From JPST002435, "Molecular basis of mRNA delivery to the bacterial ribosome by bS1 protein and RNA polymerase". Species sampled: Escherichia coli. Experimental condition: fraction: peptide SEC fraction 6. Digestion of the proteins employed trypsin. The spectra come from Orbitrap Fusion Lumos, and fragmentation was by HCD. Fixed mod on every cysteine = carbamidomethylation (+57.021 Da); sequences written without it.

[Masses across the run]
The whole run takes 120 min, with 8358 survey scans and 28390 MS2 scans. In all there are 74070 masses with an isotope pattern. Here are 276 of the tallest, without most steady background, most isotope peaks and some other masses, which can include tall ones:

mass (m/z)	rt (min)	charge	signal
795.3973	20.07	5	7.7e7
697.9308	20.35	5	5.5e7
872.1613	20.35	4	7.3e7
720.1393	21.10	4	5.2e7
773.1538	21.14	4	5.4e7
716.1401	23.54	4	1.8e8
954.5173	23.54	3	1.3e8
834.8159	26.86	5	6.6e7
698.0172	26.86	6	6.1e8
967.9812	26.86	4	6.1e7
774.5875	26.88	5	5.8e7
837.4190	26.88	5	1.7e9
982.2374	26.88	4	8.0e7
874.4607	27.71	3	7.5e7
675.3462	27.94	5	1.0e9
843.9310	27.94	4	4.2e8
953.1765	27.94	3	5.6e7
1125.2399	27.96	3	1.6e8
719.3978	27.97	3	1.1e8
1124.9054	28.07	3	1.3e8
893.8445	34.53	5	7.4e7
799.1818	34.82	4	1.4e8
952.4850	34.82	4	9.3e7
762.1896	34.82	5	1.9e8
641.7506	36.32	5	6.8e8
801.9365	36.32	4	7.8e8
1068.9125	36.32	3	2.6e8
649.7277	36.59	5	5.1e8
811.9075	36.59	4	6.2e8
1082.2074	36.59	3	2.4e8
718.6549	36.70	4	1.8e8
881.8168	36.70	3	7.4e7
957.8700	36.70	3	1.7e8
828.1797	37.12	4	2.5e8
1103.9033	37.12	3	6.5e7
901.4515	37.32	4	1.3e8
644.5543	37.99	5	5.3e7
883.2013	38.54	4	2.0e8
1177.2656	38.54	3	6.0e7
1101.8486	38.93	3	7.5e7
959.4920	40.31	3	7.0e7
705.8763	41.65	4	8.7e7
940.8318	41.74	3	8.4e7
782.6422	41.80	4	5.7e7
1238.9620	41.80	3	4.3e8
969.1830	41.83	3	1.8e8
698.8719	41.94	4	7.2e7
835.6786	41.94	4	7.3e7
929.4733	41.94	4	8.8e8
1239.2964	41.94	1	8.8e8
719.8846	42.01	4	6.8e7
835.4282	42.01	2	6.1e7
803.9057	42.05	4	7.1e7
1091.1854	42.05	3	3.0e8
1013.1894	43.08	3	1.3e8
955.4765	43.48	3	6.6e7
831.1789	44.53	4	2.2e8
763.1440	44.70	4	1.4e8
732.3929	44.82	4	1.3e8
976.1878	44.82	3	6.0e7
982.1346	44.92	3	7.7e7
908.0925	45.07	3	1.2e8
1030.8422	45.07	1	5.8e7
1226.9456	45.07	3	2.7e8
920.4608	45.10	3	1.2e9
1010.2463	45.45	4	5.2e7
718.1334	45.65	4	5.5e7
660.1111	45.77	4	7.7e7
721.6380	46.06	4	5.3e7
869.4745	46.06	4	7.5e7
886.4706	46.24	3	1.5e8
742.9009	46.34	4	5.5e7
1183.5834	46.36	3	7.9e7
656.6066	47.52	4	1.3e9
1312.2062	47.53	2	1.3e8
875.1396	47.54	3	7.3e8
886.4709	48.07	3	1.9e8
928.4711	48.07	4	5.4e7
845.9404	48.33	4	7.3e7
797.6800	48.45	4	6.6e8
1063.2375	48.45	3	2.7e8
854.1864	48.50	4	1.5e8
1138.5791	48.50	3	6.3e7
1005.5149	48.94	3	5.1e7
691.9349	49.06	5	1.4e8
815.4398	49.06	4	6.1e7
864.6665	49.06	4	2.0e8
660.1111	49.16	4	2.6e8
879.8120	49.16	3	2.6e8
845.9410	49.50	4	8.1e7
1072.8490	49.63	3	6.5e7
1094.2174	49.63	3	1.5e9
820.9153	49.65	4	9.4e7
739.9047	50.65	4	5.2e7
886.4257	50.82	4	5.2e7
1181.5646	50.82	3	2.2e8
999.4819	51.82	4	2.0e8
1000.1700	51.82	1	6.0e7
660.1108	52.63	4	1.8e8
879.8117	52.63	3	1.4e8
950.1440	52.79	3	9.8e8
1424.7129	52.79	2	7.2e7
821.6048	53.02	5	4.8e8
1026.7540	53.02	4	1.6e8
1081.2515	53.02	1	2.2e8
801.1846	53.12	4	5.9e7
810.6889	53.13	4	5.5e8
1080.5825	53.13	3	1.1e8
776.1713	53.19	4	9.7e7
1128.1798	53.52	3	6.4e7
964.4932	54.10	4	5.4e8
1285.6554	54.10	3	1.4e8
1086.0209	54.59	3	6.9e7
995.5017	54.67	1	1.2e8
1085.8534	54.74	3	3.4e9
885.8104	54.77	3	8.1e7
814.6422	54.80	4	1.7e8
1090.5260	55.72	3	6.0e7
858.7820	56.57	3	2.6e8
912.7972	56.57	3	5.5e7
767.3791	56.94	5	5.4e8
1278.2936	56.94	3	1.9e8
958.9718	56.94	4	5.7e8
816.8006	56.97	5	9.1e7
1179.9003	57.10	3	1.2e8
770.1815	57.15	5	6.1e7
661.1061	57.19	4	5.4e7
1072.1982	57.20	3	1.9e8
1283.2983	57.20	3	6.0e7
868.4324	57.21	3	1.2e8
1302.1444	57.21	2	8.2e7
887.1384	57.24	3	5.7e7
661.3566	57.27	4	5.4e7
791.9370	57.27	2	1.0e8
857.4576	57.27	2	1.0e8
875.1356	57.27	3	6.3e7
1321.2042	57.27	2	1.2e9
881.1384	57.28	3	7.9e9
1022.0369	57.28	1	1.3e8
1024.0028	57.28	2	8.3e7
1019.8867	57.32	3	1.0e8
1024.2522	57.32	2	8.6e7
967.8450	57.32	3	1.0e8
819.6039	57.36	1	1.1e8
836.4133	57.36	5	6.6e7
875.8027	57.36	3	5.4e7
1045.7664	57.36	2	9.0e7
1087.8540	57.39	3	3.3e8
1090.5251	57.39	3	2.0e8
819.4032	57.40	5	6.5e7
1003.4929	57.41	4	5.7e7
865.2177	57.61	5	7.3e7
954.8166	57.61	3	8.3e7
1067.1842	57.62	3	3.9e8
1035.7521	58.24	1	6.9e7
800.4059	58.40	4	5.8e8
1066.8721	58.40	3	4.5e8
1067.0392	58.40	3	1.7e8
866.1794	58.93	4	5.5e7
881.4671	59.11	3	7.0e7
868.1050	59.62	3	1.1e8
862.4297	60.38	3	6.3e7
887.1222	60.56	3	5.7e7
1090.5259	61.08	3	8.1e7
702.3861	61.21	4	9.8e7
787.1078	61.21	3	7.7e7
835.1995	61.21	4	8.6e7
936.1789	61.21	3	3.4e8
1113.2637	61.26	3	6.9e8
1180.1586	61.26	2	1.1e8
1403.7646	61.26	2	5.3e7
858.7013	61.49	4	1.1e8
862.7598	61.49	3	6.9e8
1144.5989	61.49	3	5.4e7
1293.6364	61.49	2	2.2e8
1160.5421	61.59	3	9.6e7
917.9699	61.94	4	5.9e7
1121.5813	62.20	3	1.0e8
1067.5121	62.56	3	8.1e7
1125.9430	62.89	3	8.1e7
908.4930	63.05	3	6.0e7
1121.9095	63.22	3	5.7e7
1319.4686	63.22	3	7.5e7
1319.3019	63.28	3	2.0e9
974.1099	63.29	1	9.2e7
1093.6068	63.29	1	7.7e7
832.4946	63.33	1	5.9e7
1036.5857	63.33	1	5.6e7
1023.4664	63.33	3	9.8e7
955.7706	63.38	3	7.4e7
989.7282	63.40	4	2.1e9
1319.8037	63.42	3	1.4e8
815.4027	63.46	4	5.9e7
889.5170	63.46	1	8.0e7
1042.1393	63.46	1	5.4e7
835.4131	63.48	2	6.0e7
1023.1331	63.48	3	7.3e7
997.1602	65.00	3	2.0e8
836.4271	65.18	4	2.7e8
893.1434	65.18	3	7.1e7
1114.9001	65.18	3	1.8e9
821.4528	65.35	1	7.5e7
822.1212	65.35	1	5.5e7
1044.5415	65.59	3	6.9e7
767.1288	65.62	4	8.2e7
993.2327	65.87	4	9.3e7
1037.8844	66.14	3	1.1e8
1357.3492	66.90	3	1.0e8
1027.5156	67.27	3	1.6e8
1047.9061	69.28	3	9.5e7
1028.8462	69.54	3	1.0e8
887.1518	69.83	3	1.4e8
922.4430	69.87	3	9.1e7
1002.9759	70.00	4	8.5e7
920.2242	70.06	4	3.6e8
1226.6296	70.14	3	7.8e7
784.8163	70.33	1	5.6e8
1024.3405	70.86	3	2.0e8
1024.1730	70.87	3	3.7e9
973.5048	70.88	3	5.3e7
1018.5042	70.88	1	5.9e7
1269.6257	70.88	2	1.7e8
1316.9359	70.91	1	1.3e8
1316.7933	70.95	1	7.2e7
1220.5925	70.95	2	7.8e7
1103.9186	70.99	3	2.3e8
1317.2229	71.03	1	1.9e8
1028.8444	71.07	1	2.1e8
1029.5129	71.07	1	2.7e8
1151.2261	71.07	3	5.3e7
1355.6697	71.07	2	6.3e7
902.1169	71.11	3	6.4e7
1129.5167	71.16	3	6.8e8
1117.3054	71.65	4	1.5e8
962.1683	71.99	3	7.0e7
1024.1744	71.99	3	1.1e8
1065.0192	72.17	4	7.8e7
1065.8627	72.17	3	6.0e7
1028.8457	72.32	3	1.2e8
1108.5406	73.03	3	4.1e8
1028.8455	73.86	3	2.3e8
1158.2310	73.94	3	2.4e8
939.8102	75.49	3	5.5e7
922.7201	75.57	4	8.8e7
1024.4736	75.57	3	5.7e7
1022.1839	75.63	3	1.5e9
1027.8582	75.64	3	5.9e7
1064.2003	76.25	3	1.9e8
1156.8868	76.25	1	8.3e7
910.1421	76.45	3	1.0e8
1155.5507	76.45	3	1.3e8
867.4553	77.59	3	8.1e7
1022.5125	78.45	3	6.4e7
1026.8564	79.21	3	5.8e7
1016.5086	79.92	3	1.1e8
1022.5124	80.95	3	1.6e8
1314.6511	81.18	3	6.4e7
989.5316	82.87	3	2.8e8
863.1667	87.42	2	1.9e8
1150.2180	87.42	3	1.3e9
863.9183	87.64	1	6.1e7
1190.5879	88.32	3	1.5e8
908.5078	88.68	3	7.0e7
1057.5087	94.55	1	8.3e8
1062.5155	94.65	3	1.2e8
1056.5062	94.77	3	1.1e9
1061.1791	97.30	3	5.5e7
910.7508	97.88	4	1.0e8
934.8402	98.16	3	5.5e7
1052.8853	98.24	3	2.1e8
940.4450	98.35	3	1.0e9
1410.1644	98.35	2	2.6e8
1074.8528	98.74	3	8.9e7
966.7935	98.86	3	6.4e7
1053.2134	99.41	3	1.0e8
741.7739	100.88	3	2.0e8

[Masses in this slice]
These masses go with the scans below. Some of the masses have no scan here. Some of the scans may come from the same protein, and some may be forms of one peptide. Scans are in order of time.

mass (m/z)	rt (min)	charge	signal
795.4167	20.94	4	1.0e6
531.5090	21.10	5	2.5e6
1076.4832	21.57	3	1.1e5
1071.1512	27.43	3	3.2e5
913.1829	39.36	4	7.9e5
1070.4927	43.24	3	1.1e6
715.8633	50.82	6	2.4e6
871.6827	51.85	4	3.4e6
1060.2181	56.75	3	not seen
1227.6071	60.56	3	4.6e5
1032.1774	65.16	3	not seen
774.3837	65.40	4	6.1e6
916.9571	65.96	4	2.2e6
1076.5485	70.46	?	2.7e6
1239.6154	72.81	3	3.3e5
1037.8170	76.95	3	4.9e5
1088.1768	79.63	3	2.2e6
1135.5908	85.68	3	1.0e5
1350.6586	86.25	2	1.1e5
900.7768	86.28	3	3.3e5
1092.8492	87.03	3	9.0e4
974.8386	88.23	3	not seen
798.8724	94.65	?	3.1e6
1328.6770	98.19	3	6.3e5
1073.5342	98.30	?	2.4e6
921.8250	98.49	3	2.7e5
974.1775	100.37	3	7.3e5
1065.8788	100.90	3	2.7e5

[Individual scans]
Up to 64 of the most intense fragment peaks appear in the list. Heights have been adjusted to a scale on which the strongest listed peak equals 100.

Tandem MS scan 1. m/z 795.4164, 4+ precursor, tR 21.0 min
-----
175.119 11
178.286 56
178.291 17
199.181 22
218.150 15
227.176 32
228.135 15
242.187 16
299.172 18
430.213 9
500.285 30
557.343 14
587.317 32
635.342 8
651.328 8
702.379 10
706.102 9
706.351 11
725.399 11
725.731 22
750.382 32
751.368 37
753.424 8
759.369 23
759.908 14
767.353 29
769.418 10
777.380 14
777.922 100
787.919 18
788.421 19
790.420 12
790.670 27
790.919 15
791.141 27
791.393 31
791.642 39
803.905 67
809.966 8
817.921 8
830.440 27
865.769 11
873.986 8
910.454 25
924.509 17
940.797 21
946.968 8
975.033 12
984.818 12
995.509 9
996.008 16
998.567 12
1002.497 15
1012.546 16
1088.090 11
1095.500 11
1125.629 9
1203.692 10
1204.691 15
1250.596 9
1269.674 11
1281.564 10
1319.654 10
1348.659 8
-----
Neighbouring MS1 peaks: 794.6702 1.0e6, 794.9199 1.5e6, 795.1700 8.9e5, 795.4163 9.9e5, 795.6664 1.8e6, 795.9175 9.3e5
Best match: not identified

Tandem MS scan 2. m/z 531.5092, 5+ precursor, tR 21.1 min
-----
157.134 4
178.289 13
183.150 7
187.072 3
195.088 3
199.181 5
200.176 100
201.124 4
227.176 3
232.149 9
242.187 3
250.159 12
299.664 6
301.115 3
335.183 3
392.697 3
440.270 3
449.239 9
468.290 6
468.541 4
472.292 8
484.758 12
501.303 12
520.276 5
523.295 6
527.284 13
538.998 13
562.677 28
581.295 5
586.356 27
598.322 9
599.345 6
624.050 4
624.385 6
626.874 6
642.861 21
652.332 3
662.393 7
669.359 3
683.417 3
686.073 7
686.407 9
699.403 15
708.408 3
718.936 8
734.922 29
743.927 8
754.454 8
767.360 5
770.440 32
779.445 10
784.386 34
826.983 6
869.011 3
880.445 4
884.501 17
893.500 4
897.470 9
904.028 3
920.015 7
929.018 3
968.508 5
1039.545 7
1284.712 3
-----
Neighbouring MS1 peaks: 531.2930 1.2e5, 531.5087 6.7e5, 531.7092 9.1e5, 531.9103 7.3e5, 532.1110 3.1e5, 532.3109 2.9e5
Best match: not identified

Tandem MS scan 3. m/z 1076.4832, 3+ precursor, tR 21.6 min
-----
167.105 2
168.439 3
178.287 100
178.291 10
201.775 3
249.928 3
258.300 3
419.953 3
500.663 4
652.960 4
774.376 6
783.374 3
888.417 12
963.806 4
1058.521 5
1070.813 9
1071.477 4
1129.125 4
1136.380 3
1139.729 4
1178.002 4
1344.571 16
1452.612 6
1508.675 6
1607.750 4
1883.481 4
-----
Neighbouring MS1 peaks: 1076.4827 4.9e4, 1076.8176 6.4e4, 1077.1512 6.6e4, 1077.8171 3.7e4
Best match: YM[Oxidation]HLFSGEVEDQPAVTDM[Oxidation]SNAVDGDLQAR
How sure: 0.60
From: UPF0502 protein YceH (yceH, P29217), if the peptide is right
Assignments:
y7	774.38
y17^2	888.42
y10	1058.52
precursor-NH3^3	1070.81
b21^2	1178.00
b12	1452.61
y14	1508.68
y15	1607.75

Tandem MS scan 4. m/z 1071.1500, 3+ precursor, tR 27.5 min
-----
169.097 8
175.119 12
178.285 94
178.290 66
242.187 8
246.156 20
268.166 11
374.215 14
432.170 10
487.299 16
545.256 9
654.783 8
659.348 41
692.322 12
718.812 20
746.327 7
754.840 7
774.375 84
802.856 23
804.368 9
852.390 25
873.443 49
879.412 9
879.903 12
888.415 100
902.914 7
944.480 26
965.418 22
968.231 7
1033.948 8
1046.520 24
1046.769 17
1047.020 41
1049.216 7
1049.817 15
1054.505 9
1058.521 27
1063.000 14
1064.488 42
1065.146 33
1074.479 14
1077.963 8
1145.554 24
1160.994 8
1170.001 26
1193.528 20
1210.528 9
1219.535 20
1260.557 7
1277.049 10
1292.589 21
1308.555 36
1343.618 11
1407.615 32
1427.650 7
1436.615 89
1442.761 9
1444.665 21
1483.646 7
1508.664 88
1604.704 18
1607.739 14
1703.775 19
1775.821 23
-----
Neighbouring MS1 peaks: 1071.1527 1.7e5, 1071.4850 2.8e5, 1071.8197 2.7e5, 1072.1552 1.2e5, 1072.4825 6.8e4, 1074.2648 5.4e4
Best match: YMHLFSGEVEDQPAVTDM[Oxidation]SNAVDGDLQAR
How sure: 0.99
From: UPF0502 protein YceH (yceH, P29217)
Assignments:
PA internal	169.10
y1	175.12
y2	246.16
PAV internal	268.17
y3	374.22
b3	432.17
y4	487.30
b4	545.26
b11^2	654.78
y6	659.35
b5	692.32
b12^2	718.81
y14-NH3^2	746.33
y14^2	754.84
y7	774.38
b14^2	802.86
y15^2	804.37
b15^2	852.39
y8	873.44
y17-H2O^2	879.41
y17-NH3^2	879.90
y17^2	888.42
b16^2	902.91
y9	944.48
b8	965.42
b18^2	1033.95
precursor-CH4SO^3	1049.82
y10	1058.52
b9	1064.49
precursor-H2O^3	1065.15
y20^2	1074.48
y11	1145.55
b21-H2O^2	1160.99
b21^2	1170.00
b10	1193.53
b22-H2O^2	1210.53
b22^2	1219.54
y24^2	1260.56
b23^2	1277.05
y12	1292.59
b11	1308.56
y13-CH4SO	1343.62
y13	1407.62
b12	1436.62
y14-CH4SO	1444.67
b27^2	1483.65
y14	1508.66
b14	1604.70
y15	1607.74
b15	1703.78
y17	1775.82

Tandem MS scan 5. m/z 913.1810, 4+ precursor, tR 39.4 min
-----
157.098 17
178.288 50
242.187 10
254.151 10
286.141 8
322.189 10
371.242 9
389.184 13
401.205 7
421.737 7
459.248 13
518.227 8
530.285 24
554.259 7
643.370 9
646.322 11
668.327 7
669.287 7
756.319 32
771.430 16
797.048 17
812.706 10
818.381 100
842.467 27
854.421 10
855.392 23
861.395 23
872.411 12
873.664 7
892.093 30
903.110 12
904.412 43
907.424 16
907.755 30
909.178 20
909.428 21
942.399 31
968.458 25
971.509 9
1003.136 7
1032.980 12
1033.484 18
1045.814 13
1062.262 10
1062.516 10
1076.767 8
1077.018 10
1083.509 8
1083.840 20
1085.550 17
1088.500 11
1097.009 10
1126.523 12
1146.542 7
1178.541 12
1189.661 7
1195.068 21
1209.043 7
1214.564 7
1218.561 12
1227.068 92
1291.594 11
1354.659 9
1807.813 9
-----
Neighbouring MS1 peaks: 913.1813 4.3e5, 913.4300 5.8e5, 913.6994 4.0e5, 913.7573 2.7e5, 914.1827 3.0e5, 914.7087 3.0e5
Best match: ASIEIEIDHDVMTEEKLHQINNFWSDSEYR isolated at M+1
How sure: 0.45
Lower-ranked matches: ASIEIEIDHDVMTEEKLHQIN[Deamidated]NFWSDSEYR [0.20]; ASIEIEIDHDVMTEEKLHQINN[Deamidated]FWSDSEYR [0.15]; ASIEIEIDHDVMTEEKLHQ[Deamidated]INNFWSDSEYR [0.10]
From: Single stranded DNA-binding protein (ECs_1179, A0A0H3JDB0)
Assignments under the best match:
b3-H2O	254.15
b4	401.21
y4	554.26
y15^3	646.32
y5	669.29
y6	756.32
b23^3	903.11
y7	942.40
y25^3	1045.81
y26^3	1083.51
y26^3 iso1	1083.84
y27^3	1126.52

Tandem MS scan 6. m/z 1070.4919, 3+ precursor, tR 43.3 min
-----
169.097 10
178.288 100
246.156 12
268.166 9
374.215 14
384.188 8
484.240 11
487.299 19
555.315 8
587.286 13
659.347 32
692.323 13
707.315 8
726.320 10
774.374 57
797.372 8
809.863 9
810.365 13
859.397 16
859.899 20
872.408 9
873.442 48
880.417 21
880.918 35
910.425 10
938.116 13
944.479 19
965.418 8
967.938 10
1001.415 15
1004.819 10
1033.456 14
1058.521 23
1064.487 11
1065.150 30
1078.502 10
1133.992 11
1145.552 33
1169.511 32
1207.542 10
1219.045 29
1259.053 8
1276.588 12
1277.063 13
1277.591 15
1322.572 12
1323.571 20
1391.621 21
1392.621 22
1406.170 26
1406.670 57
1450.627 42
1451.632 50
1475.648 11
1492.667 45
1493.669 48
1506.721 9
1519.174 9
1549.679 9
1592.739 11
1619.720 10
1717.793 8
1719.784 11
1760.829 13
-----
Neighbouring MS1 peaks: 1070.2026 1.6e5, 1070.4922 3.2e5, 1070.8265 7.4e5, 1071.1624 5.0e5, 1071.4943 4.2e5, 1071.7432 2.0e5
Compared with scan 4, this peptide measures about 1.97 Da lighter. Shared peaks include that scan's y3, y4, y6, y7, y8, y9, y10 and y11.
Best match: YMHLFSGEVE[Methyl]DQPAVTDMSNAVDGDLQAR
How sure: 0.80
From: UPF0502 protein YceH (yceH, P29217), if the peptide is right
Assignments:
y2	246.16
PAV internal	268.17
y3	374.22
PAVTD internal	484.24
y4	487.30
y6	659.35
b5	692.32
y7	774.37
b14^2	809.86
b14^2 iso1	810.37
b15^2	859.40
b15^2 iso1	859.90
y8	873.44
y17^2	880.42
y17^2 iso1	880.92
y9	944.48
b8	965.42
y10	1058.52
b9	1064.49
y11	1145.55
b10	1207.54
y12	1276.59
y12 iso1	1277.59
b11	1322.57
y13	1391.62
y13 iso1	1392.62
b12	1450.63
b12 iso1	1451.63
y14-NH3	1475.65
y14	1492.67
y14 iso1	1493.67
b15	1717.79

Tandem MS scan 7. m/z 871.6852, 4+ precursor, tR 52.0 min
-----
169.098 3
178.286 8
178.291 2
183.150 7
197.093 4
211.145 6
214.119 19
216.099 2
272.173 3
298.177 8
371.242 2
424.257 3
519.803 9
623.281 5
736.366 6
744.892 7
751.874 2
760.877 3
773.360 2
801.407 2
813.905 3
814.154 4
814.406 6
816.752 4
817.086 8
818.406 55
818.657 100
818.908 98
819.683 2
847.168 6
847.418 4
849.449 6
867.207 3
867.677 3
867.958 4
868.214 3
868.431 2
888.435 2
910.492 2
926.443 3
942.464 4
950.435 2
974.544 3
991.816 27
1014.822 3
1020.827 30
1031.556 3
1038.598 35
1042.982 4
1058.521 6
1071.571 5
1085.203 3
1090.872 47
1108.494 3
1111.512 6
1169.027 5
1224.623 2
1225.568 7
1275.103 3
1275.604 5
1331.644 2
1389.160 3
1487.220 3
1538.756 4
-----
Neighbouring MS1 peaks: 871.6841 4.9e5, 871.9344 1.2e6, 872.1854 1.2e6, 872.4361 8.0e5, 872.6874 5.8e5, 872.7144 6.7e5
Best match: VNPLSPVDLVIDHSVTVDRFGDDEAFEENVR
How sure: 0.90
From: Aconitate hydratase A (acnA, P25516)
Assignments:
b2-NH3	197.09
b2	214.12
PLS internal	298.18
b4	424.26
y29^4	818.41
y29^4 iso1	818.66
y29^4 iso2	818.91
y24^3	926.44
y26^3	991.82
y27^3	1020.83
y18^2	1042.98
y28^3	1058.52
y29^3	1090.87
y9	1108.49
y19^2	1111.51
y20^2	1169.03
y21^2	1225.57
y22^2	1275.10
y22^2 iso1	1275.60
y23^2	1331.64
y24^2	1389.16
y26^2	1487.22

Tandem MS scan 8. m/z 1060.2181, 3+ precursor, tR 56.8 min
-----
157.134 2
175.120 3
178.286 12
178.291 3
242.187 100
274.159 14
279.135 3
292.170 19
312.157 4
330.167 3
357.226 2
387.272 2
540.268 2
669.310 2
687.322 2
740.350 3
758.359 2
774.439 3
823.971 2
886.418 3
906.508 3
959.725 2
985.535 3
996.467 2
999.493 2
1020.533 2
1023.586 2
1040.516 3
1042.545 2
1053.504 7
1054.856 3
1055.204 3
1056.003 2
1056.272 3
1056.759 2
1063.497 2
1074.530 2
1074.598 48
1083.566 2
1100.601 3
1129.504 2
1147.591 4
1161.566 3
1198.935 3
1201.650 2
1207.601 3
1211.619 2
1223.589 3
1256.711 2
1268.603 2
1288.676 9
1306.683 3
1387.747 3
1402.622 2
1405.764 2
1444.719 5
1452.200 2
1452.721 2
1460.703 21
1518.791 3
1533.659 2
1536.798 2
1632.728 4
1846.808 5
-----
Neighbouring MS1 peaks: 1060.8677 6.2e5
Best match: none found

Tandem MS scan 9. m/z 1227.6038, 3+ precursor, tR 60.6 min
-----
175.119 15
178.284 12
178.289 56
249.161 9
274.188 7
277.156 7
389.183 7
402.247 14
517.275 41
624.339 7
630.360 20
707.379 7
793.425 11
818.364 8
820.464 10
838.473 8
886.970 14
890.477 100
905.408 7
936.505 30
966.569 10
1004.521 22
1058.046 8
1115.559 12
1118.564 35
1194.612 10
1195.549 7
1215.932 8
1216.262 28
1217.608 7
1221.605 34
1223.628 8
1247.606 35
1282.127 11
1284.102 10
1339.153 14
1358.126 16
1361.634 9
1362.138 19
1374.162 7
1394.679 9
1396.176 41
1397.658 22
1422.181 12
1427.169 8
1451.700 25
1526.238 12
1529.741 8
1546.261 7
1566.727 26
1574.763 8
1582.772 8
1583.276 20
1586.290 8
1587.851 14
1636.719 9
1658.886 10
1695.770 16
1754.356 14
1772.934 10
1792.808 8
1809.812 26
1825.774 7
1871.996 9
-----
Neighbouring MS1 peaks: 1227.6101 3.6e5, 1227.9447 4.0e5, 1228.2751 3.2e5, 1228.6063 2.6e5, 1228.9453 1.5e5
Best match: YLSFLTLKPTM[Oxidation]YIANVNEDGFENNPYLDQVR
How sure: 0.99
From: Ribosome-binding ATPase YchF (ychF, P0ABU3)
Assignments:
y1	175.12
a2	249.16
y2	274.19
b2	277.16
y3	402.25
y4	517.28
b5	624.34
y5	630.36
b6-H2O	707.38
y6	793.43
b7-H2O	820.46
b7	838.47
b15^2	886.97
y7	890.48
y15^2	905.41
b16^2	936.51
b8	966.57
y8	1004.52
b18^2	1058.05
b19^2	1115.56
y9	1118.56
b21^2	1217.61
precursor-H2O^3	1221.61
y10	1247.61
b22^2	1282.13
b23^2	1339.15
y23^2	1358.13
y11	1394.68
b24^2	1396.18
y24^2	1422.18
y12	1451.70
b26^2	1526.24
y13	1566.73
b27^2	1582.77
b27^2 iso1	1583.28
b13	1587.85
b14	1658.89
y14	1695.77
b15	1772.93
y15	1809.81
b16	1872.00

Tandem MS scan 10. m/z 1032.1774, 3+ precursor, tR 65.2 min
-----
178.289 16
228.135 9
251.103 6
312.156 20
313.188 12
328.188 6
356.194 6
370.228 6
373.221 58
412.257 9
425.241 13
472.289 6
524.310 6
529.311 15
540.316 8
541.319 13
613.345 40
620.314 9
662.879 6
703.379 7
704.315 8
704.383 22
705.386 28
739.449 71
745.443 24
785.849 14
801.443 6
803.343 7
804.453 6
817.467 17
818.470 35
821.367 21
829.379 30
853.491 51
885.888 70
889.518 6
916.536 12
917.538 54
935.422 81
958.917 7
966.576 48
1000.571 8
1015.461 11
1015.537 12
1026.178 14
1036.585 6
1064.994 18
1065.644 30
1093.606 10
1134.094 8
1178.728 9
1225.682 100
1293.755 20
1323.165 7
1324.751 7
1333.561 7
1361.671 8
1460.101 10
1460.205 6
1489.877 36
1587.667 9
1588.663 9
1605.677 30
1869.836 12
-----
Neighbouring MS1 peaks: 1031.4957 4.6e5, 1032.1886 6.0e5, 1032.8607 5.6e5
Best match: VDTIEDHIMHSEYAEVPQDVVDAVLAAK
How sure: 0.60
From: S-adenosylmethionine:tRNA ribosyltransferase-isomerase (queA, P0A7G0), if the peptide is right
Assignments:
y12^2	613.35
y13^2	662.88
b12^2	704.32
b13^2	785.85
b14^2	821.37
b15^2	885.89
b16^2	935.42
y10	1000.57
precursor-H2O^3	1026.18
y12	1225.68
y13	1324.75
b16	1869.84

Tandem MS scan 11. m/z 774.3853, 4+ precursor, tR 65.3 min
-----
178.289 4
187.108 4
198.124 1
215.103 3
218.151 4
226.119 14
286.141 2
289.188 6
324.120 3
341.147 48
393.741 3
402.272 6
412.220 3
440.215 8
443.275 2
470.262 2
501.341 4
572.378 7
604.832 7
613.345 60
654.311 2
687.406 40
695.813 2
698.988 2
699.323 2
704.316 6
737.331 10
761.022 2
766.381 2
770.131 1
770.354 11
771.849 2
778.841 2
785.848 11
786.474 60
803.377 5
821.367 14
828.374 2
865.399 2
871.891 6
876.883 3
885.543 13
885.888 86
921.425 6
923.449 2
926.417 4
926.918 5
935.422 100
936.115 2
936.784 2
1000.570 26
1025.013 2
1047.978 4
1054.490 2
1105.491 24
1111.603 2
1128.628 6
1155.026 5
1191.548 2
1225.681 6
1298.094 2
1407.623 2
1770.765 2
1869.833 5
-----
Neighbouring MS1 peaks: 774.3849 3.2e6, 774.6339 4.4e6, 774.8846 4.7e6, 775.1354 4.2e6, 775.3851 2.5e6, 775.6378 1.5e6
Best match: VDTIEDHIMHSEYAEVPQDVVDAVLAAK
How sure: 0.99
From: S-adenosylmethionine:tRNA ribosyltransferase-isomerase (queA, P0A7G0)
Assignments:
a2	187.11
PQ-CO internal	198.12
b2	215.10
y2	218.15
PQ internal	226.12
VDA internal	286.14
y3	289.19
PQD internal	341.15
y8^2	393.74
y4	402.27
VPQD internal	440.22
y9^2	443.28
y5	501.34
y6	572.38
y12-NH3^2	604.83
y12^2	613.35
PQDVVD internal	654.31
y7	687.41
b18^3	698.99
b18^3 iso1	699.32
b12^2	704.32
b19^3	737.33
precursor-NH3^4	770.13
b20^3	770.35
b13^2	785.85
y8	786.47
b21^3	803.38
b14^2	821.37
b23^3	865.40
b15-H2O^2	876.88
y9	885.54
b15^2	885.89
b8	923.45
b16-H2O^2	926.42
b16-H2O^2 iso1	926.92
b16^2	935.42
b25^3	936.12
y10	1000.57
b18^2	1047.98
b9	1054.49
b19^2	1105.49
y11-NH3	1111.60
y11	1128.63
b20^2	1155.03
b10	1191.55
y12	1225.68
b12	1407.62
b15	1770.77
b16	1869.83

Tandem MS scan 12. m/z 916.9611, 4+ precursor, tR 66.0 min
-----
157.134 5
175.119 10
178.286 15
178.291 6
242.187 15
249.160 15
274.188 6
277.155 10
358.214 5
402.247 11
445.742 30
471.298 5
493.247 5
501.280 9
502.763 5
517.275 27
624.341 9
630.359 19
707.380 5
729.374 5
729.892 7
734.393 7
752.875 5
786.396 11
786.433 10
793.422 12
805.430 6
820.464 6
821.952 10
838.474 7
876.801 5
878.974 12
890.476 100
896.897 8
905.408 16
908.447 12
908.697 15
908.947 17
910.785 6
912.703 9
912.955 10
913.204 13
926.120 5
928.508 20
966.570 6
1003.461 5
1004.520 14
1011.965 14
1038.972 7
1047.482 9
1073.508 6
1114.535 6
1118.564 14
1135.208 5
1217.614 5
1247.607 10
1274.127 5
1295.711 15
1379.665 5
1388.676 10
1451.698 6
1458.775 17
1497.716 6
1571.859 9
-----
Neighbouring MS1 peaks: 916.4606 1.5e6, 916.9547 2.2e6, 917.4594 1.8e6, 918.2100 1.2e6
Compared with scan 9, the neutral mass is about 15.97 Da lighter. Shared peaks include scan 9's y5, y6, y7, y8, y9, y10, y12 and y15^2. Moved by the same mass, divided by the ion's charge: scan 9's b13 to 1571.86, b15^2 to 878.97, b16^2 to 928.51, b22^2 to 1274.13.
Best match: YLSFLTLKPTMYIANVNEDGFENNPYLDQVR
How sure: 0.99
From: Ribosome-binding ATPase YchF (ychF, P0ABU3)
Assignments:
y1	175.12
LK internal	242.19
a2	249.16
y2	274.19
b2	277.16
y3	402.25
y7^2	445.74
b4-H2O	493.25
y8^2	502.76
y4	517.28
b5	624.34
y5	630.36
b6-H2O	707.38
b12^2	729.89
b13^2	786.43
y6	793.42
b7-H2O	820.46
b14^2	821.95
b7	838.47
b15^2	878.97
y7	890.48
y15-NH3^2	896.90
y15^2	905.41
precursor-NH3^4	912.70
precursor-NH3^4 iso1	912.96
precursor-NH3^4 iso2	913.20
b16^2	928.51
b8	966.57
y8	1004.52
y17^2	1011.97
y18-NH3^2	1038.97
y18^2	1047.48
y9	1118.56
y10	1247.61
b22^2	1274.13
b11	1295.71
b24-NH3^2	1379.67
y12	1451.70
b12	1458.78
b13	1571.86
Probably mixed in: NMITGAAQM[Oxidation]DGAILVVAATDGPMPQTR/3 at m/z 915.79, with y4 501.28, y6 729.37, y7 786.40, y10 1073.51

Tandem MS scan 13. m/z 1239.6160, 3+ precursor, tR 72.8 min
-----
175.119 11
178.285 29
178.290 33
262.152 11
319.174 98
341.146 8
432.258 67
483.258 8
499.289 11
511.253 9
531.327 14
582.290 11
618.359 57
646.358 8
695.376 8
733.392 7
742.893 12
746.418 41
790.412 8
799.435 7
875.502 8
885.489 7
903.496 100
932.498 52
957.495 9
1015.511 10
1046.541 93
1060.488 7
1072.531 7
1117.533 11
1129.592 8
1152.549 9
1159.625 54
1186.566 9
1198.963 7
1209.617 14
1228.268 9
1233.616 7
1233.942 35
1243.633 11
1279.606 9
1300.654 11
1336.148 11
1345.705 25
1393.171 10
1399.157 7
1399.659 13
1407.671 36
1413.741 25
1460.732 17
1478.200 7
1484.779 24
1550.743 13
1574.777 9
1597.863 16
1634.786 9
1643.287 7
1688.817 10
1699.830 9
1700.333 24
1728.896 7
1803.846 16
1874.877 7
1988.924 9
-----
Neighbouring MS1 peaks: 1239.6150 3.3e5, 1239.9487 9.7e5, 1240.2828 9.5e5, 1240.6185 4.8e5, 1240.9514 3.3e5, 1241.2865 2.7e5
Best match: AKGEIFSGLPENGIAIMNADNNDWLNWQSVIGSR
How sure: 0.99
From: UDP-N-acetylmuramoyl-tripeptide--D-alanyl-D-alanine ligase (murF, P11880)
Assignments:
y1	175.12
y2	262.15
y3	319.17
PEN internal	341.15
y4	432.26
b5	499.29
PENGI internal	511.25
y5	531.33
PENGIA internal	582.29
y6	618.36
b6	646.36
b7	733.39
b15^2	742.89
y7	746.42
b8	790.41
b16^2	799.44
a9	875.50
b9-H2O	885.49
b9	903.50
y8	932.50
b19^2	957.50
y9	1046.54
y18^2	1060.49
b11	1129.59
y20^2	1152.55
y10	1159.63
b23^2	1186.57
precursor-H2O^3	1233.62
precursor-NH3^3	1233.94
b12	1243.63
b24^2	1279.61
b13	1300.65
b25^2	1336.15
y11	1345.71
b26^2	1393.17
y25-NH3^2	1399.16
y25-NH3^2 iso1	1399.66
y25^2	1407.67
b14	1413.74
y12	1460.73
b15	1484.78
y13	1574.78
b16	1597.86
b30-NH3^2	1634.79
b30^2	1643.29
y14	1688.82
b31^2	1699.83
b31^2 iso1	1700.33
b17	1728.90
y15	1803.85
y16	1874.88
y17	1988.92

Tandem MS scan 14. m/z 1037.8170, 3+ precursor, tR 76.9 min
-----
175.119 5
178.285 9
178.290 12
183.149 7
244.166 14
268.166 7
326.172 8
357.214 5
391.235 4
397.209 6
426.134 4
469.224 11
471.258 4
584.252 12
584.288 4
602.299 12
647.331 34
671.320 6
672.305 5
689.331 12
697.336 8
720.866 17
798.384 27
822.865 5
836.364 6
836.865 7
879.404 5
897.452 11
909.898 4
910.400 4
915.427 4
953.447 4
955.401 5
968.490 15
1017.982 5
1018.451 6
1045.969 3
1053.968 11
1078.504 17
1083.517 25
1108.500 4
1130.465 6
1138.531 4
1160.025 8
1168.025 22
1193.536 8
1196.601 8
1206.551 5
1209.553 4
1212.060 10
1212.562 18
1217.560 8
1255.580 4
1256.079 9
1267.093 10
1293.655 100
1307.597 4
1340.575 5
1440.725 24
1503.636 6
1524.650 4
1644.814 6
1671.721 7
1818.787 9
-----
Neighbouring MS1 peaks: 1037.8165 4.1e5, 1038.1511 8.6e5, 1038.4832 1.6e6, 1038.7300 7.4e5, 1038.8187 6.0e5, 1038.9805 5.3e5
Best match: ATIANMSPEYGATCGFFPIDAVTLDYMR
How sure: 0.99
From: Aconitate hydratase A (acnA, P25516)
Assignments:
y1	175.12
b3-H2O	268.17
PID internal	326.17
b4	357.21
PIDA internal	397.21
y3	469.22
b5	471.26
y4	584.25
b6-H2O	584.29
b6	602.30
y11^2	647.33
b7-H2O	671.32
b7-NH3	672.31
b7	689.33
y5	697.34
y12^2	720.87
y6	798.38
y7	897.45
b9	915.43
y16^2	953.45
y8	968.49
y9	1083.52
y10	1196.60
b12	1206.55
y21^2	1212.06
y21^2 iso1	1212.56
y22^2	1255.58
y22^2 iso1	1256.08
y11	1293.66
b13	1307.60
y12	1440.73
b15	1524.65
y14	1644.81
b16	1671.72
b17	1818.79

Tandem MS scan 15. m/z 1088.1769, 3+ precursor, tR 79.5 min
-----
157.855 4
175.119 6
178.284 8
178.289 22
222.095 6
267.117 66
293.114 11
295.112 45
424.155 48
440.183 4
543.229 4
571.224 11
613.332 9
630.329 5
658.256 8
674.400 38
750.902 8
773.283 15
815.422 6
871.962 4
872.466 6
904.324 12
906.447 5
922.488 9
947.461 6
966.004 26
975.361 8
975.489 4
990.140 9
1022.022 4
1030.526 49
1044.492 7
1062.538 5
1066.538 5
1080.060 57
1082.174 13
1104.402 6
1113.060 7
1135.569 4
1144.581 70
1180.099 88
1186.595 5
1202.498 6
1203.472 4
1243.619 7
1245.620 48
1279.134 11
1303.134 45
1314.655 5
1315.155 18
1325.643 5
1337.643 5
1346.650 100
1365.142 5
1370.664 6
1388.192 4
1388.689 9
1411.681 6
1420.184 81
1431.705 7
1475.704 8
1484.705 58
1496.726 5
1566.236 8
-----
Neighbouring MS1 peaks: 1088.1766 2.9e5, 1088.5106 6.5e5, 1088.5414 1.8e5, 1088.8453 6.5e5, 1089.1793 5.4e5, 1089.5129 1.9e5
Best match: MYEFSDMAEVESTLEQLANREDGPFVVR
How sure: 0.99
From: UPF0502 protein YceH (yceH, P29217)
Assignments:
y1	175.12
a2	267.12
YE internal	293.11
b2	295.11
b3	424.16
YEF internal	440.18
a4	543.23
b4	571.22
y11^2	630.33
b5	658.26
y6	674.40
y13^2	750.90
b6	773.28
y14^2	815.42
y15^2	871.96
y15^2 iso1	872.47
b7	904.32
y16^2	922.49
y17^2	966.00
b8	975.36
y26^3	990.14
y18^2	1030.53
y27^3	1044.49
y19^2	1080.06
precursor-H2O^3	1082.17
b9	1104.40
y20-H2O^2	1135.57
y20^2	1144.58
y21^2	1180.10
b10	1203.47
y22^2	1245.62
y23^2	1303.13
y24-H2O^2	1337.64
y24^2	1346.65
y25-NH3^2	1411.68
y25^2	1420.18
y26-H2O^2	1475.70
y26^2	1484.71
y27^2	1566.24

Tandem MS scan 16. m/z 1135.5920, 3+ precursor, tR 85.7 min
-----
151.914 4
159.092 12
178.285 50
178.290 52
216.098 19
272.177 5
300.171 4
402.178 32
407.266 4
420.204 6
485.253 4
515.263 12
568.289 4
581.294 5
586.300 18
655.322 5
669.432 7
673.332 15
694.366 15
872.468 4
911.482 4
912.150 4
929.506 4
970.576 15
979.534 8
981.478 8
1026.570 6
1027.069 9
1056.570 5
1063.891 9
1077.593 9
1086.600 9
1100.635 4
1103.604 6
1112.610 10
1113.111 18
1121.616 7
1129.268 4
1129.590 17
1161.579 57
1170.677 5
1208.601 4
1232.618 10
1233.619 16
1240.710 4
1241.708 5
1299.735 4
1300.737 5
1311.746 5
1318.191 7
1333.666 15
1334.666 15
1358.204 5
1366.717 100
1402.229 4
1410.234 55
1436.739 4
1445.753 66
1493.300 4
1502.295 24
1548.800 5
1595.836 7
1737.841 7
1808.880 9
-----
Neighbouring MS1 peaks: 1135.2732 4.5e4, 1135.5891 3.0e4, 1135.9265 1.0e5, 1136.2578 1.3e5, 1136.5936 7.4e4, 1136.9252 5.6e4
Best match: TNWLASPPLVVAYALAGNMNINLASEPIGHDR
How sure: 0.90
From: Aconitate hydratase A (acnA, P25516)
Assignments:
immonium W	159.09
b2	216.10
WL-CO internal	272.18
WL internal	300.17
b3	402.18
PPLV internal	407.27
NWLA internal	485.25
b4	515.26
b5-H2O	568.29
b5	586.30
b6-H2O	655.32
b6	673.33
y6	694.37
y9	981.48
y30^3	1063.89
precursor-H2O^3	1129.59
y11	1208.60
y25^2	1318.19
y26-NH3^2	1358.20
y26^2	1366.72
y27^2	1410.23
y28-H2O^2	1436.74
y28^2	1445.75
y29-H2O^2	1493.30
y29^2	1502.30
y16	1737.84
y17	1808.88

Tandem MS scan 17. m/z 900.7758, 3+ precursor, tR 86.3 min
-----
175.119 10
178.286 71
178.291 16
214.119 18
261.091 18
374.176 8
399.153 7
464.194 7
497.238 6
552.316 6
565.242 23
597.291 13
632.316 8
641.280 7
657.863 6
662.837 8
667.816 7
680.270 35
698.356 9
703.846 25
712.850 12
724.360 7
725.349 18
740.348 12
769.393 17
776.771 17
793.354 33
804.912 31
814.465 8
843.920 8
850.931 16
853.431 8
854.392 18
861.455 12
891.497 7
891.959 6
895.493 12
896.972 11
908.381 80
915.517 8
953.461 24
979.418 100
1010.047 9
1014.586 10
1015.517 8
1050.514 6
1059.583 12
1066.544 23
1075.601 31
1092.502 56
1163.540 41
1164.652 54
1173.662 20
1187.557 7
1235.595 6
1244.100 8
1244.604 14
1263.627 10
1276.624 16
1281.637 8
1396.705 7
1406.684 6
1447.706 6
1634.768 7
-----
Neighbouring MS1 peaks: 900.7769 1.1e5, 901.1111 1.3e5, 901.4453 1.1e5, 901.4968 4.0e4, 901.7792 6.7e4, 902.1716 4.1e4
Best match: VNPADDIEVINTE[Methyl]LALADLDTCER
How sure: 0.90
From: Ribosome-binding ATPase YchF (ychF, P0ABU3)
Assignments:
y1	175.12
b2	214.12
PADD internal	399.15
y3	464.19
b5	497.24
y4	565.24
PADDIE internal	641.28
y5	680.27
b7	725.35
y6	793.35
b8	854.39
y7	908.38
b9	953.46
y8	979.42
b10	1066.54
y9	1092.50
y10	1163.54
y22-NH3^2	1235.60
y22^2	1244.10
y22^2 iso1	1244.60
b12-H2O	1263.63
y11	1276.62
b12	1281.64
b13-H2O	1406.68
y14	1634.77

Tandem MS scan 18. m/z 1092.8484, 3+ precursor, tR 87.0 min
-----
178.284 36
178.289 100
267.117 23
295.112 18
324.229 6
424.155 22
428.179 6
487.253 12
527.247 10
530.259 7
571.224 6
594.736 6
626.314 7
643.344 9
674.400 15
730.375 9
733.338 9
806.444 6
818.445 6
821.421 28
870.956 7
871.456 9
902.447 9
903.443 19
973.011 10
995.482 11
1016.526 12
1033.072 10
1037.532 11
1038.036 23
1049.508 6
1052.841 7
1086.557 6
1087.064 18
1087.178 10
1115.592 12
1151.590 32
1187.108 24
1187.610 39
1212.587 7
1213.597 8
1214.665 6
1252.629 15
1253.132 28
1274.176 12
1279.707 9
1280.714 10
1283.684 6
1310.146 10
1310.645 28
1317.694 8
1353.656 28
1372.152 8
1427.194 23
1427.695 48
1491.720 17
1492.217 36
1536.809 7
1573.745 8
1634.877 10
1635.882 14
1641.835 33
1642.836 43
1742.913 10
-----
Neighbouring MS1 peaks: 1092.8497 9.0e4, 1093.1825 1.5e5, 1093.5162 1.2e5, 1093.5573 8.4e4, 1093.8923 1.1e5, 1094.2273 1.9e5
Best match: MYEFSDMAEVESTLEQLANRE[Methyl]DGPFVVR
How sure: 0.10
Lower-ranked matches: MYEFSDMAEVESTLE[Methyl]QLANREDGPFVVR [0.10]; MYEFSDMAEVESTLEQLANR[Methyl]EDGPFVVR [0.05]; MYEFSDMAEVESTLEQLANRED[Methyl]GPFVVR [0.05]
The fragments leave the site open.
From: UPF0502 protein YceH (yceH, P29217), if the peptide is right
Assignments under the best match:
a2	267.12
b2	295.11
b3	424.16
b4	571.22
y6	674.40
y17^2	973.01
y18^2	1037.53
y18^2 iso1	1038.04
y19^2	1087.06
precursor-NH3^3	1087.18
y20^2	1151.59
y21^2	1187.11
y21^2 iso1	1187.61
y22^2	1252.63
y22^2 iso1	1253.13
y23^2	1310.15
y23^2 iso1	1310.65
y24^2	1353.66
y25^2	1427.19
y25^2 iso1	1427.70
y26^2	1491.72
y26^2 iso1	1492.22

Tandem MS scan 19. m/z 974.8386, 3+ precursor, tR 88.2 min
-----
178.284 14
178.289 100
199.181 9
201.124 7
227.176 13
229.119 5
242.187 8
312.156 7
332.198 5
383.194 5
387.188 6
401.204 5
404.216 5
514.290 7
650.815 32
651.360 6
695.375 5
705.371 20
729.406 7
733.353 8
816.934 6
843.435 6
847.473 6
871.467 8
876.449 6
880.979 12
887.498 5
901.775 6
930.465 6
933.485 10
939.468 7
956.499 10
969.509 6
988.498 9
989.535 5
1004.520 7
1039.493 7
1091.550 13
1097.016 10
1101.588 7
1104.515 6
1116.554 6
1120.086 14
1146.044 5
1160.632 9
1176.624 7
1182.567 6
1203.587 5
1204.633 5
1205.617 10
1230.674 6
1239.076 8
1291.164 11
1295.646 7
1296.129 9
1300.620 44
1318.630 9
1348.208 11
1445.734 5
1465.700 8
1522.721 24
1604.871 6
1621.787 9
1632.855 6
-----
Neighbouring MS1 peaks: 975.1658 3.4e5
Best match: EVTALGAAYLAGLAVGFW[Oxidation]QNLDELQEK
How sure: 0.90
From: Glycerol kinase (glpK, P0A6F4)
Assignments:
a2	201.12
b2	229.12
b3-H2O	312.16
b4-H2O	383.19
y3-NH3	387.19
b4	401.20
y3	404.22
b5	514.29
y10-H2O^2	650.82
b8-H2O	695.38
y11^2	733.35
b9	876.45
y8	988.50
b10	989.54
y9	1116.55
b13	1230.67
y10-H2O	1300.62
y10	1318.63
y11	1465.70
y12	1522.72
b17	1604.87
y13	1621.79

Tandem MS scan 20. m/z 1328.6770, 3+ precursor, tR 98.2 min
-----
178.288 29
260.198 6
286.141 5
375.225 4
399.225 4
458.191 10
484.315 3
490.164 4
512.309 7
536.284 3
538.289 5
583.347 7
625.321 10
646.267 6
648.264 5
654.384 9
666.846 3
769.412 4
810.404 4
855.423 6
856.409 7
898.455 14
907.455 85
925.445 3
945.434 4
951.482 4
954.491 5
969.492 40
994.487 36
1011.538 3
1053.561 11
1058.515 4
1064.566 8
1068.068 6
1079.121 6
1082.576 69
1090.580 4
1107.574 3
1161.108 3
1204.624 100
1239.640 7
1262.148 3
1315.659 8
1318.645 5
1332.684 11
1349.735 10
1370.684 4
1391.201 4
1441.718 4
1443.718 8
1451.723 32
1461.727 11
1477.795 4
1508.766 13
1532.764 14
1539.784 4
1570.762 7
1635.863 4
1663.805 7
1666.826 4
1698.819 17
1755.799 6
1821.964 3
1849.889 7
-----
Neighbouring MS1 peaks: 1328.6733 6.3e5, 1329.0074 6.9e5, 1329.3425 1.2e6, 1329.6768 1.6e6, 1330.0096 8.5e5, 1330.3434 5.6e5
Best match: GDLLLAADEALPAVQSASVDVVWMAEQPLSPGQSYDIK
How sure: 0.99
From: Sulfate adenylyltransferase subunit 1 (cysN, Q8X7X7)
Assignments:
y2	260.20
b3	286.14
y3	375.23
b4	399.23
a5	484.32
b5	512.31
y4	538.29
b6	583.35
y5	625.32
PGQSYD internal	648.26
b7	654.38
y12^2	666.85
b8	769.41
y7	810.40
b9	898.46
y8	907.46
y16^2	925.45
b10-H2O	951.48
b10	969.49
y9	994.49
b11-H2O	1064.57
b11	1082.58
y10	1107.57
y11	1204.62
y12-NH3	1315.66
y12	1332.68
b14	1349.74
y13-H2O	1443.72
y27^2	1451.72
y13	1461.73
b15	1477.80
y14	1532.76
b17	1635.86
y15	1663.81
b19	1821.96
y16	1849.89

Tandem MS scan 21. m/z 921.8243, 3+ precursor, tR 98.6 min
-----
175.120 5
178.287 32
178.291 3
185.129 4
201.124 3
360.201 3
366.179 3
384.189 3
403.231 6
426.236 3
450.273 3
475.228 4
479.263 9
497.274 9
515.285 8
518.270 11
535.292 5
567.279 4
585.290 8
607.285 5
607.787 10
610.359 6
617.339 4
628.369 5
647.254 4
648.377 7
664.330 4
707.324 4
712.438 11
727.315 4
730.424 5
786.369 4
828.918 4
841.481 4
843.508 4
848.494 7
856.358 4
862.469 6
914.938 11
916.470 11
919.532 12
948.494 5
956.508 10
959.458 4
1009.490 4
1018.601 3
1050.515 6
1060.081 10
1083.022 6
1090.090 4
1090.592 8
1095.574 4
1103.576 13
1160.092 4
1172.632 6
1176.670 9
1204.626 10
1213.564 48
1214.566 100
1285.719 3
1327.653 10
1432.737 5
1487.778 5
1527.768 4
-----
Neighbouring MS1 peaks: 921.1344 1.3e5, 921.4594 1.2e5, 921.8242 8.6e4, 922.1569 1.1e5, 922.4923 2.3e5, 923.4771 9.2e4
Best match: EVENLPLN[Ammonia-loss]GIGLVDLTFDEPLVLDR
How sure: 0.30
From: Sulfate adenylyltransferase subunit 1 (cysN, Q8X7X7), if the peptide is right
Assignments:
y1	175.12
a2	201.12
y3	403.23
b5-H2O	567.28
b5	585.29
b6-H2O	664.33
y6	712.44
y7	841.48
y8	956.51
y20^2	1090.09
y20^2 iso1	1090.59
y9	1103.58
y10	1204.63
y12	1432.74

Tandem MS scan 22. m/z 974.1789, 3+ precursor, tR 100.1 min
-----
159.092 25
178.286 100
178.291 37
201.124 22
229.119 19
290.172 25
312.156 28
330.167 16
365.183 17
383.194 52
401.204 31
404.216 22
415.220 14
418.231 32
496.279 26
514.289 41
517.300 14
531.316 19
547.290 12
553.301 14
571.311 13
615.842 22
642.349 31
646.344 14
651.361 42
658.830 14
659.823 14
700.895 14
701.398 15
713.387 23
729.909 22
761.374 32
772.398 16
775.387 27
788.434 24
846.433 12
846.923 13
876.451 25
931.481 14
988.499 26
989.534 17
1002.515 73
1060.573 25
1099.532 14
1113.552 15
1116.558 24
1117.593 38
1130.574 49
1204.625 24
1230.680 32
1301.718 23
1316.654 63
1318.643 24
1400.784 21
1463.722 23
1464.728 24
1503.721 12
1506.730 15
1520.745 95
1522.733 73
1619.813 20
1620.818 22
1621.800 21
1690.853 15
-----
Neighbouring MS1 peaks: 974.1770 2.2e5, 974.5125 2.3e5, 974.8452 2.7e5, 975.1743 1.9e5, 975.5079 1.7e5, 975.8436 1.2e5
Relative to scan 19, the neutral mass is about 1.98 Da lighter. Shared peaks include that scan's b2, b4, b5, b9, b10 and b13. Shifted by that mass: scan 19's y10 to 1316.65, y11 to 1463.72, y12 to 1520.75, y13 to 1619.81.
Best match: EVTALGAAYLAGLAVGFWQNLDELQE[Methyl]K
How sure: 0.50
Lower-ranked matches: EVTALGAAYLAGLAVGFWQNLD[Methyl]ELQEK [0.30]
The fragments leave the site open.
From: Glycerol kinase (glpK, P0A6F4), if the peptide is right
Assignments under the best match:
immonium W	159.09
a2	201.12
b2	229.12
y2	290.17
b3-H2O	312.16
b3	330.17
b4-H2O	383.19
b4	401.20
y3	418.23
b5-H2O	496.28
b5	514.29
y4	531.32
b6-H2O	553.30
b6	571.31
b7	642.35
y10^2	658.83
b8	713.39
y6	775.39
b9	876.45
b10	989.53
y8	1002.52
b11	1060.57
y9-NH3	1113.55
b12	1117.59
y9	1130.57
b13	1230.68
b14	1301.72
y10	1316.65
b15	1400.78
y11	1463.72
y11 iso1	1464.73
y12-NH3	1503.72
y12	1520.75
y13	1619.81
y13 iso1	1620.82
y14	1690.85

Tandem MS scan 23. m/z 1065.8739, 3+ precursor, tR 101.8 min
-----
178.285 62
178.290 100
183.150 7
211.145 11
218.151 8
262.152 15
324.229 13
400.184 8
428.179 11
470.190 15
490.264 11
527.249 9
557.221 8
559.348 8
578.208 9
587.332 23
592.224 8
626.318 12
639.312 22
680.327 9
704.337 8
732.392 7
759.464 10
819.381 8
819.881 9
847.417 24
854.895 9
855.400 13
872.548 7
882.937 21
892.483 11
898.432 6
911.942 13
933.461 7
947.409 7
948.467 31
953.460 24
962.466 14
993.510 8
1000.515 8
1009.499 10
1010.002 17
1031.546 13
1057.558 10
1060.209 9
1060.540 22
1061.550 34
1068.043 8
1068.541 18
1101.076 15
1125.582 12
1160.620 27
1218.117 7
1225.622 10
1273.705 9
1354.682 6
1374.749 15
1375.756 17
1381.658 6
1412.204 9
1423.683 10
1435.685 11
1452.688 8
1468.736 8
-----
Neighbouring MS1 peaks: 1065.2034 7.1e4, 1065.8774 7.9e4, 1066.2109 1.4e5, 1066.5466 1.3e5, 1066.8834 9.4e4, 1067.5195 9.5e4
Best match: IVTFDGDREEAFAGEAITLVLTDEIDISR
How sure: 0.90
From: Sulfate adenylyltransferase subunit 1 (cysN, Q8X7X7)
Assignments:
y2	262.15
y4	490.26
y6	732.39
b15^2	819.38
b15^2 iso1	819.88
y7	847.42
b16^2	854.90
b16^2 iso1	855.40
y8	948.47
b19-H2O^2	1009.50
b19-NH3^2	1010.00
precursor-NH3^3	1060.21
precursor-NH3^3 iso1	1060.54
y9	1061.55
b20^2	1068.04
b20^2 iso1	1068.54
y10	1160.62
y11	1273.71
y12	1374.75
y12 iso1	1375.76

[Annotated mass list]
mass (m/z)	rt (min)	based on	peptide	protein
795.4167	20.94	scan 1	unknown	-
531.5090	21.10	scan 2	unknown	-
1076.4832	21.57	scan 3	YM[Oxidation]HLFSGEVEDQPAVTDM[Oxidation]SNAVDGDLQAR (uncertain)	yceH, if the peptide is right
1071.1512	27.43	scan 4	YMHLFSGEVEDQPAVTDM[Oxidation]SNAVDGDLQAR	yceH
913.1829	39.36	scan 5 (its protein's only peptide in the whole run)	ASIEIEIDHDVMTEEKLHQINNFWSDSEYR isolated at M+1 (modification uncertain)	Single stranded DNA-binding protein (A0A0H3JDB0) (rests on one peptide)
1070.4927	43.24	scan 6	YMHLFSGEVE[Methyl]DQPAVTDMSNAVDGDLQAR (uncertain)	yceH, if the peptide is right
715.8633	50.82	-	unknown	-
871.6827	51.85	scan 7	VNPLSPVDLVIDHSVTVDRFGDDEAFEENVR	acnA
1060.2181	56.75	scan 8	unknown	-
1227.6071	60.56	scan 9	YLSFLTLKPTM[Oxidation]YIANVNEDGFENNPYLDQVR	ychF
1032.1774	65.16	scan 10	VDTIEDHIMHSEYAEVPQDVVDAVLAAK (uncertain)	queA, if the peptide is right
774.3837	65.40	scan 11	VDTIEDHIMHSEYAEVPQDVVDAVLAAK	queA
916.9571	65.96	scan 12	YLSFLTLKPTMYIANVNEDGFENNPYLDQVR	ychF
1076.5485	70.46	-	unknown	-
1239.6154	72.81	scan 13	AKGEIFSGLPENGIAIMNADNNDWLNWQSVIGSR	murF
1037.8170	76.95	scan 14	ATIANMSPEYGATCGFFPIDAVTLDYMR	acnA
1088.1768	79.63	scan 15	MYEFSDMAEVESTLEQLANREDGPFVVR	yceH
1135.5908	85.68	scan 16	TNWLASPPLVVAYALAGNMNINLASEPIGHDR	acnA
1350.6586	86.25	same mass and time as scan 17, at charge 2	VNPADDIEVINTE[Methyl]LALADLDTCER	ychF
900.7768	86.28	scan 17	VNPADDIEVINTE[Methyl]LALADLDTCER	ychF
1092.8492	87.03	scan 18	MYEFSDMAEVESTLEQLANRE[Methyl]DGPFVVR (only a guess)	yceH, if the peptide is right
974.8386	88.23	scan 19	EVTALGAAYLAGLAVGFW[Oxidation]QNLDELQEK	glpK
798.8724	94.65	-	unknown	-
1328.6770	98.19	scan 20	GDLLLAADEALPAVQSASVDVVWMAEQPLSPGQSYDIK	cysN
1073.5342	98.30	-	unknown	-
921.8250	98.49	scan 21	EVENLPLN[Ammonia-loss]GIGLVDLTFDEPLVLDR (only a guess)	cysN, if the peptide is right
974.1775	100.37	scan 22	EVTALGAAYLAGLAVGFWQNLDELQE[Methyl]K (uncertain)	glpK, if the peptide is right
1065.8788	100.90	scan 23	IVTFDGDREEAFAGEAITLVLTDEIDISR	cysN

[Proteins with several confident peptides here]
- Scans 4 and 15: 2 peptides of UPF0502 protein YceH (yceH, P29217). These scans cover residues 124-151 and 163-191 of its 215 residues. Scans 3, 6 and 18 may belong here too.
- Scans 7, 14 and 16: 3 peptides of Aconitate hydratase A (acnA, P25516). These scans cover residues 117-147, 301-328 and 546-577 of its 891 residues.
- Scans 9, 12 and 17: 2 peptides of Ribosome-binding ATPase YchF (ychF, P0ABU3). These scans cover residues 119-142 and 193-223 of its 363 residues.
- Scans 20 and 23: 2 peptides of Sulfate adenylyltransferase subunit 1 (cysN, Q8X7X7). These scans cover residues 292-358 of its 475 residues. Scan 21 may belong here too.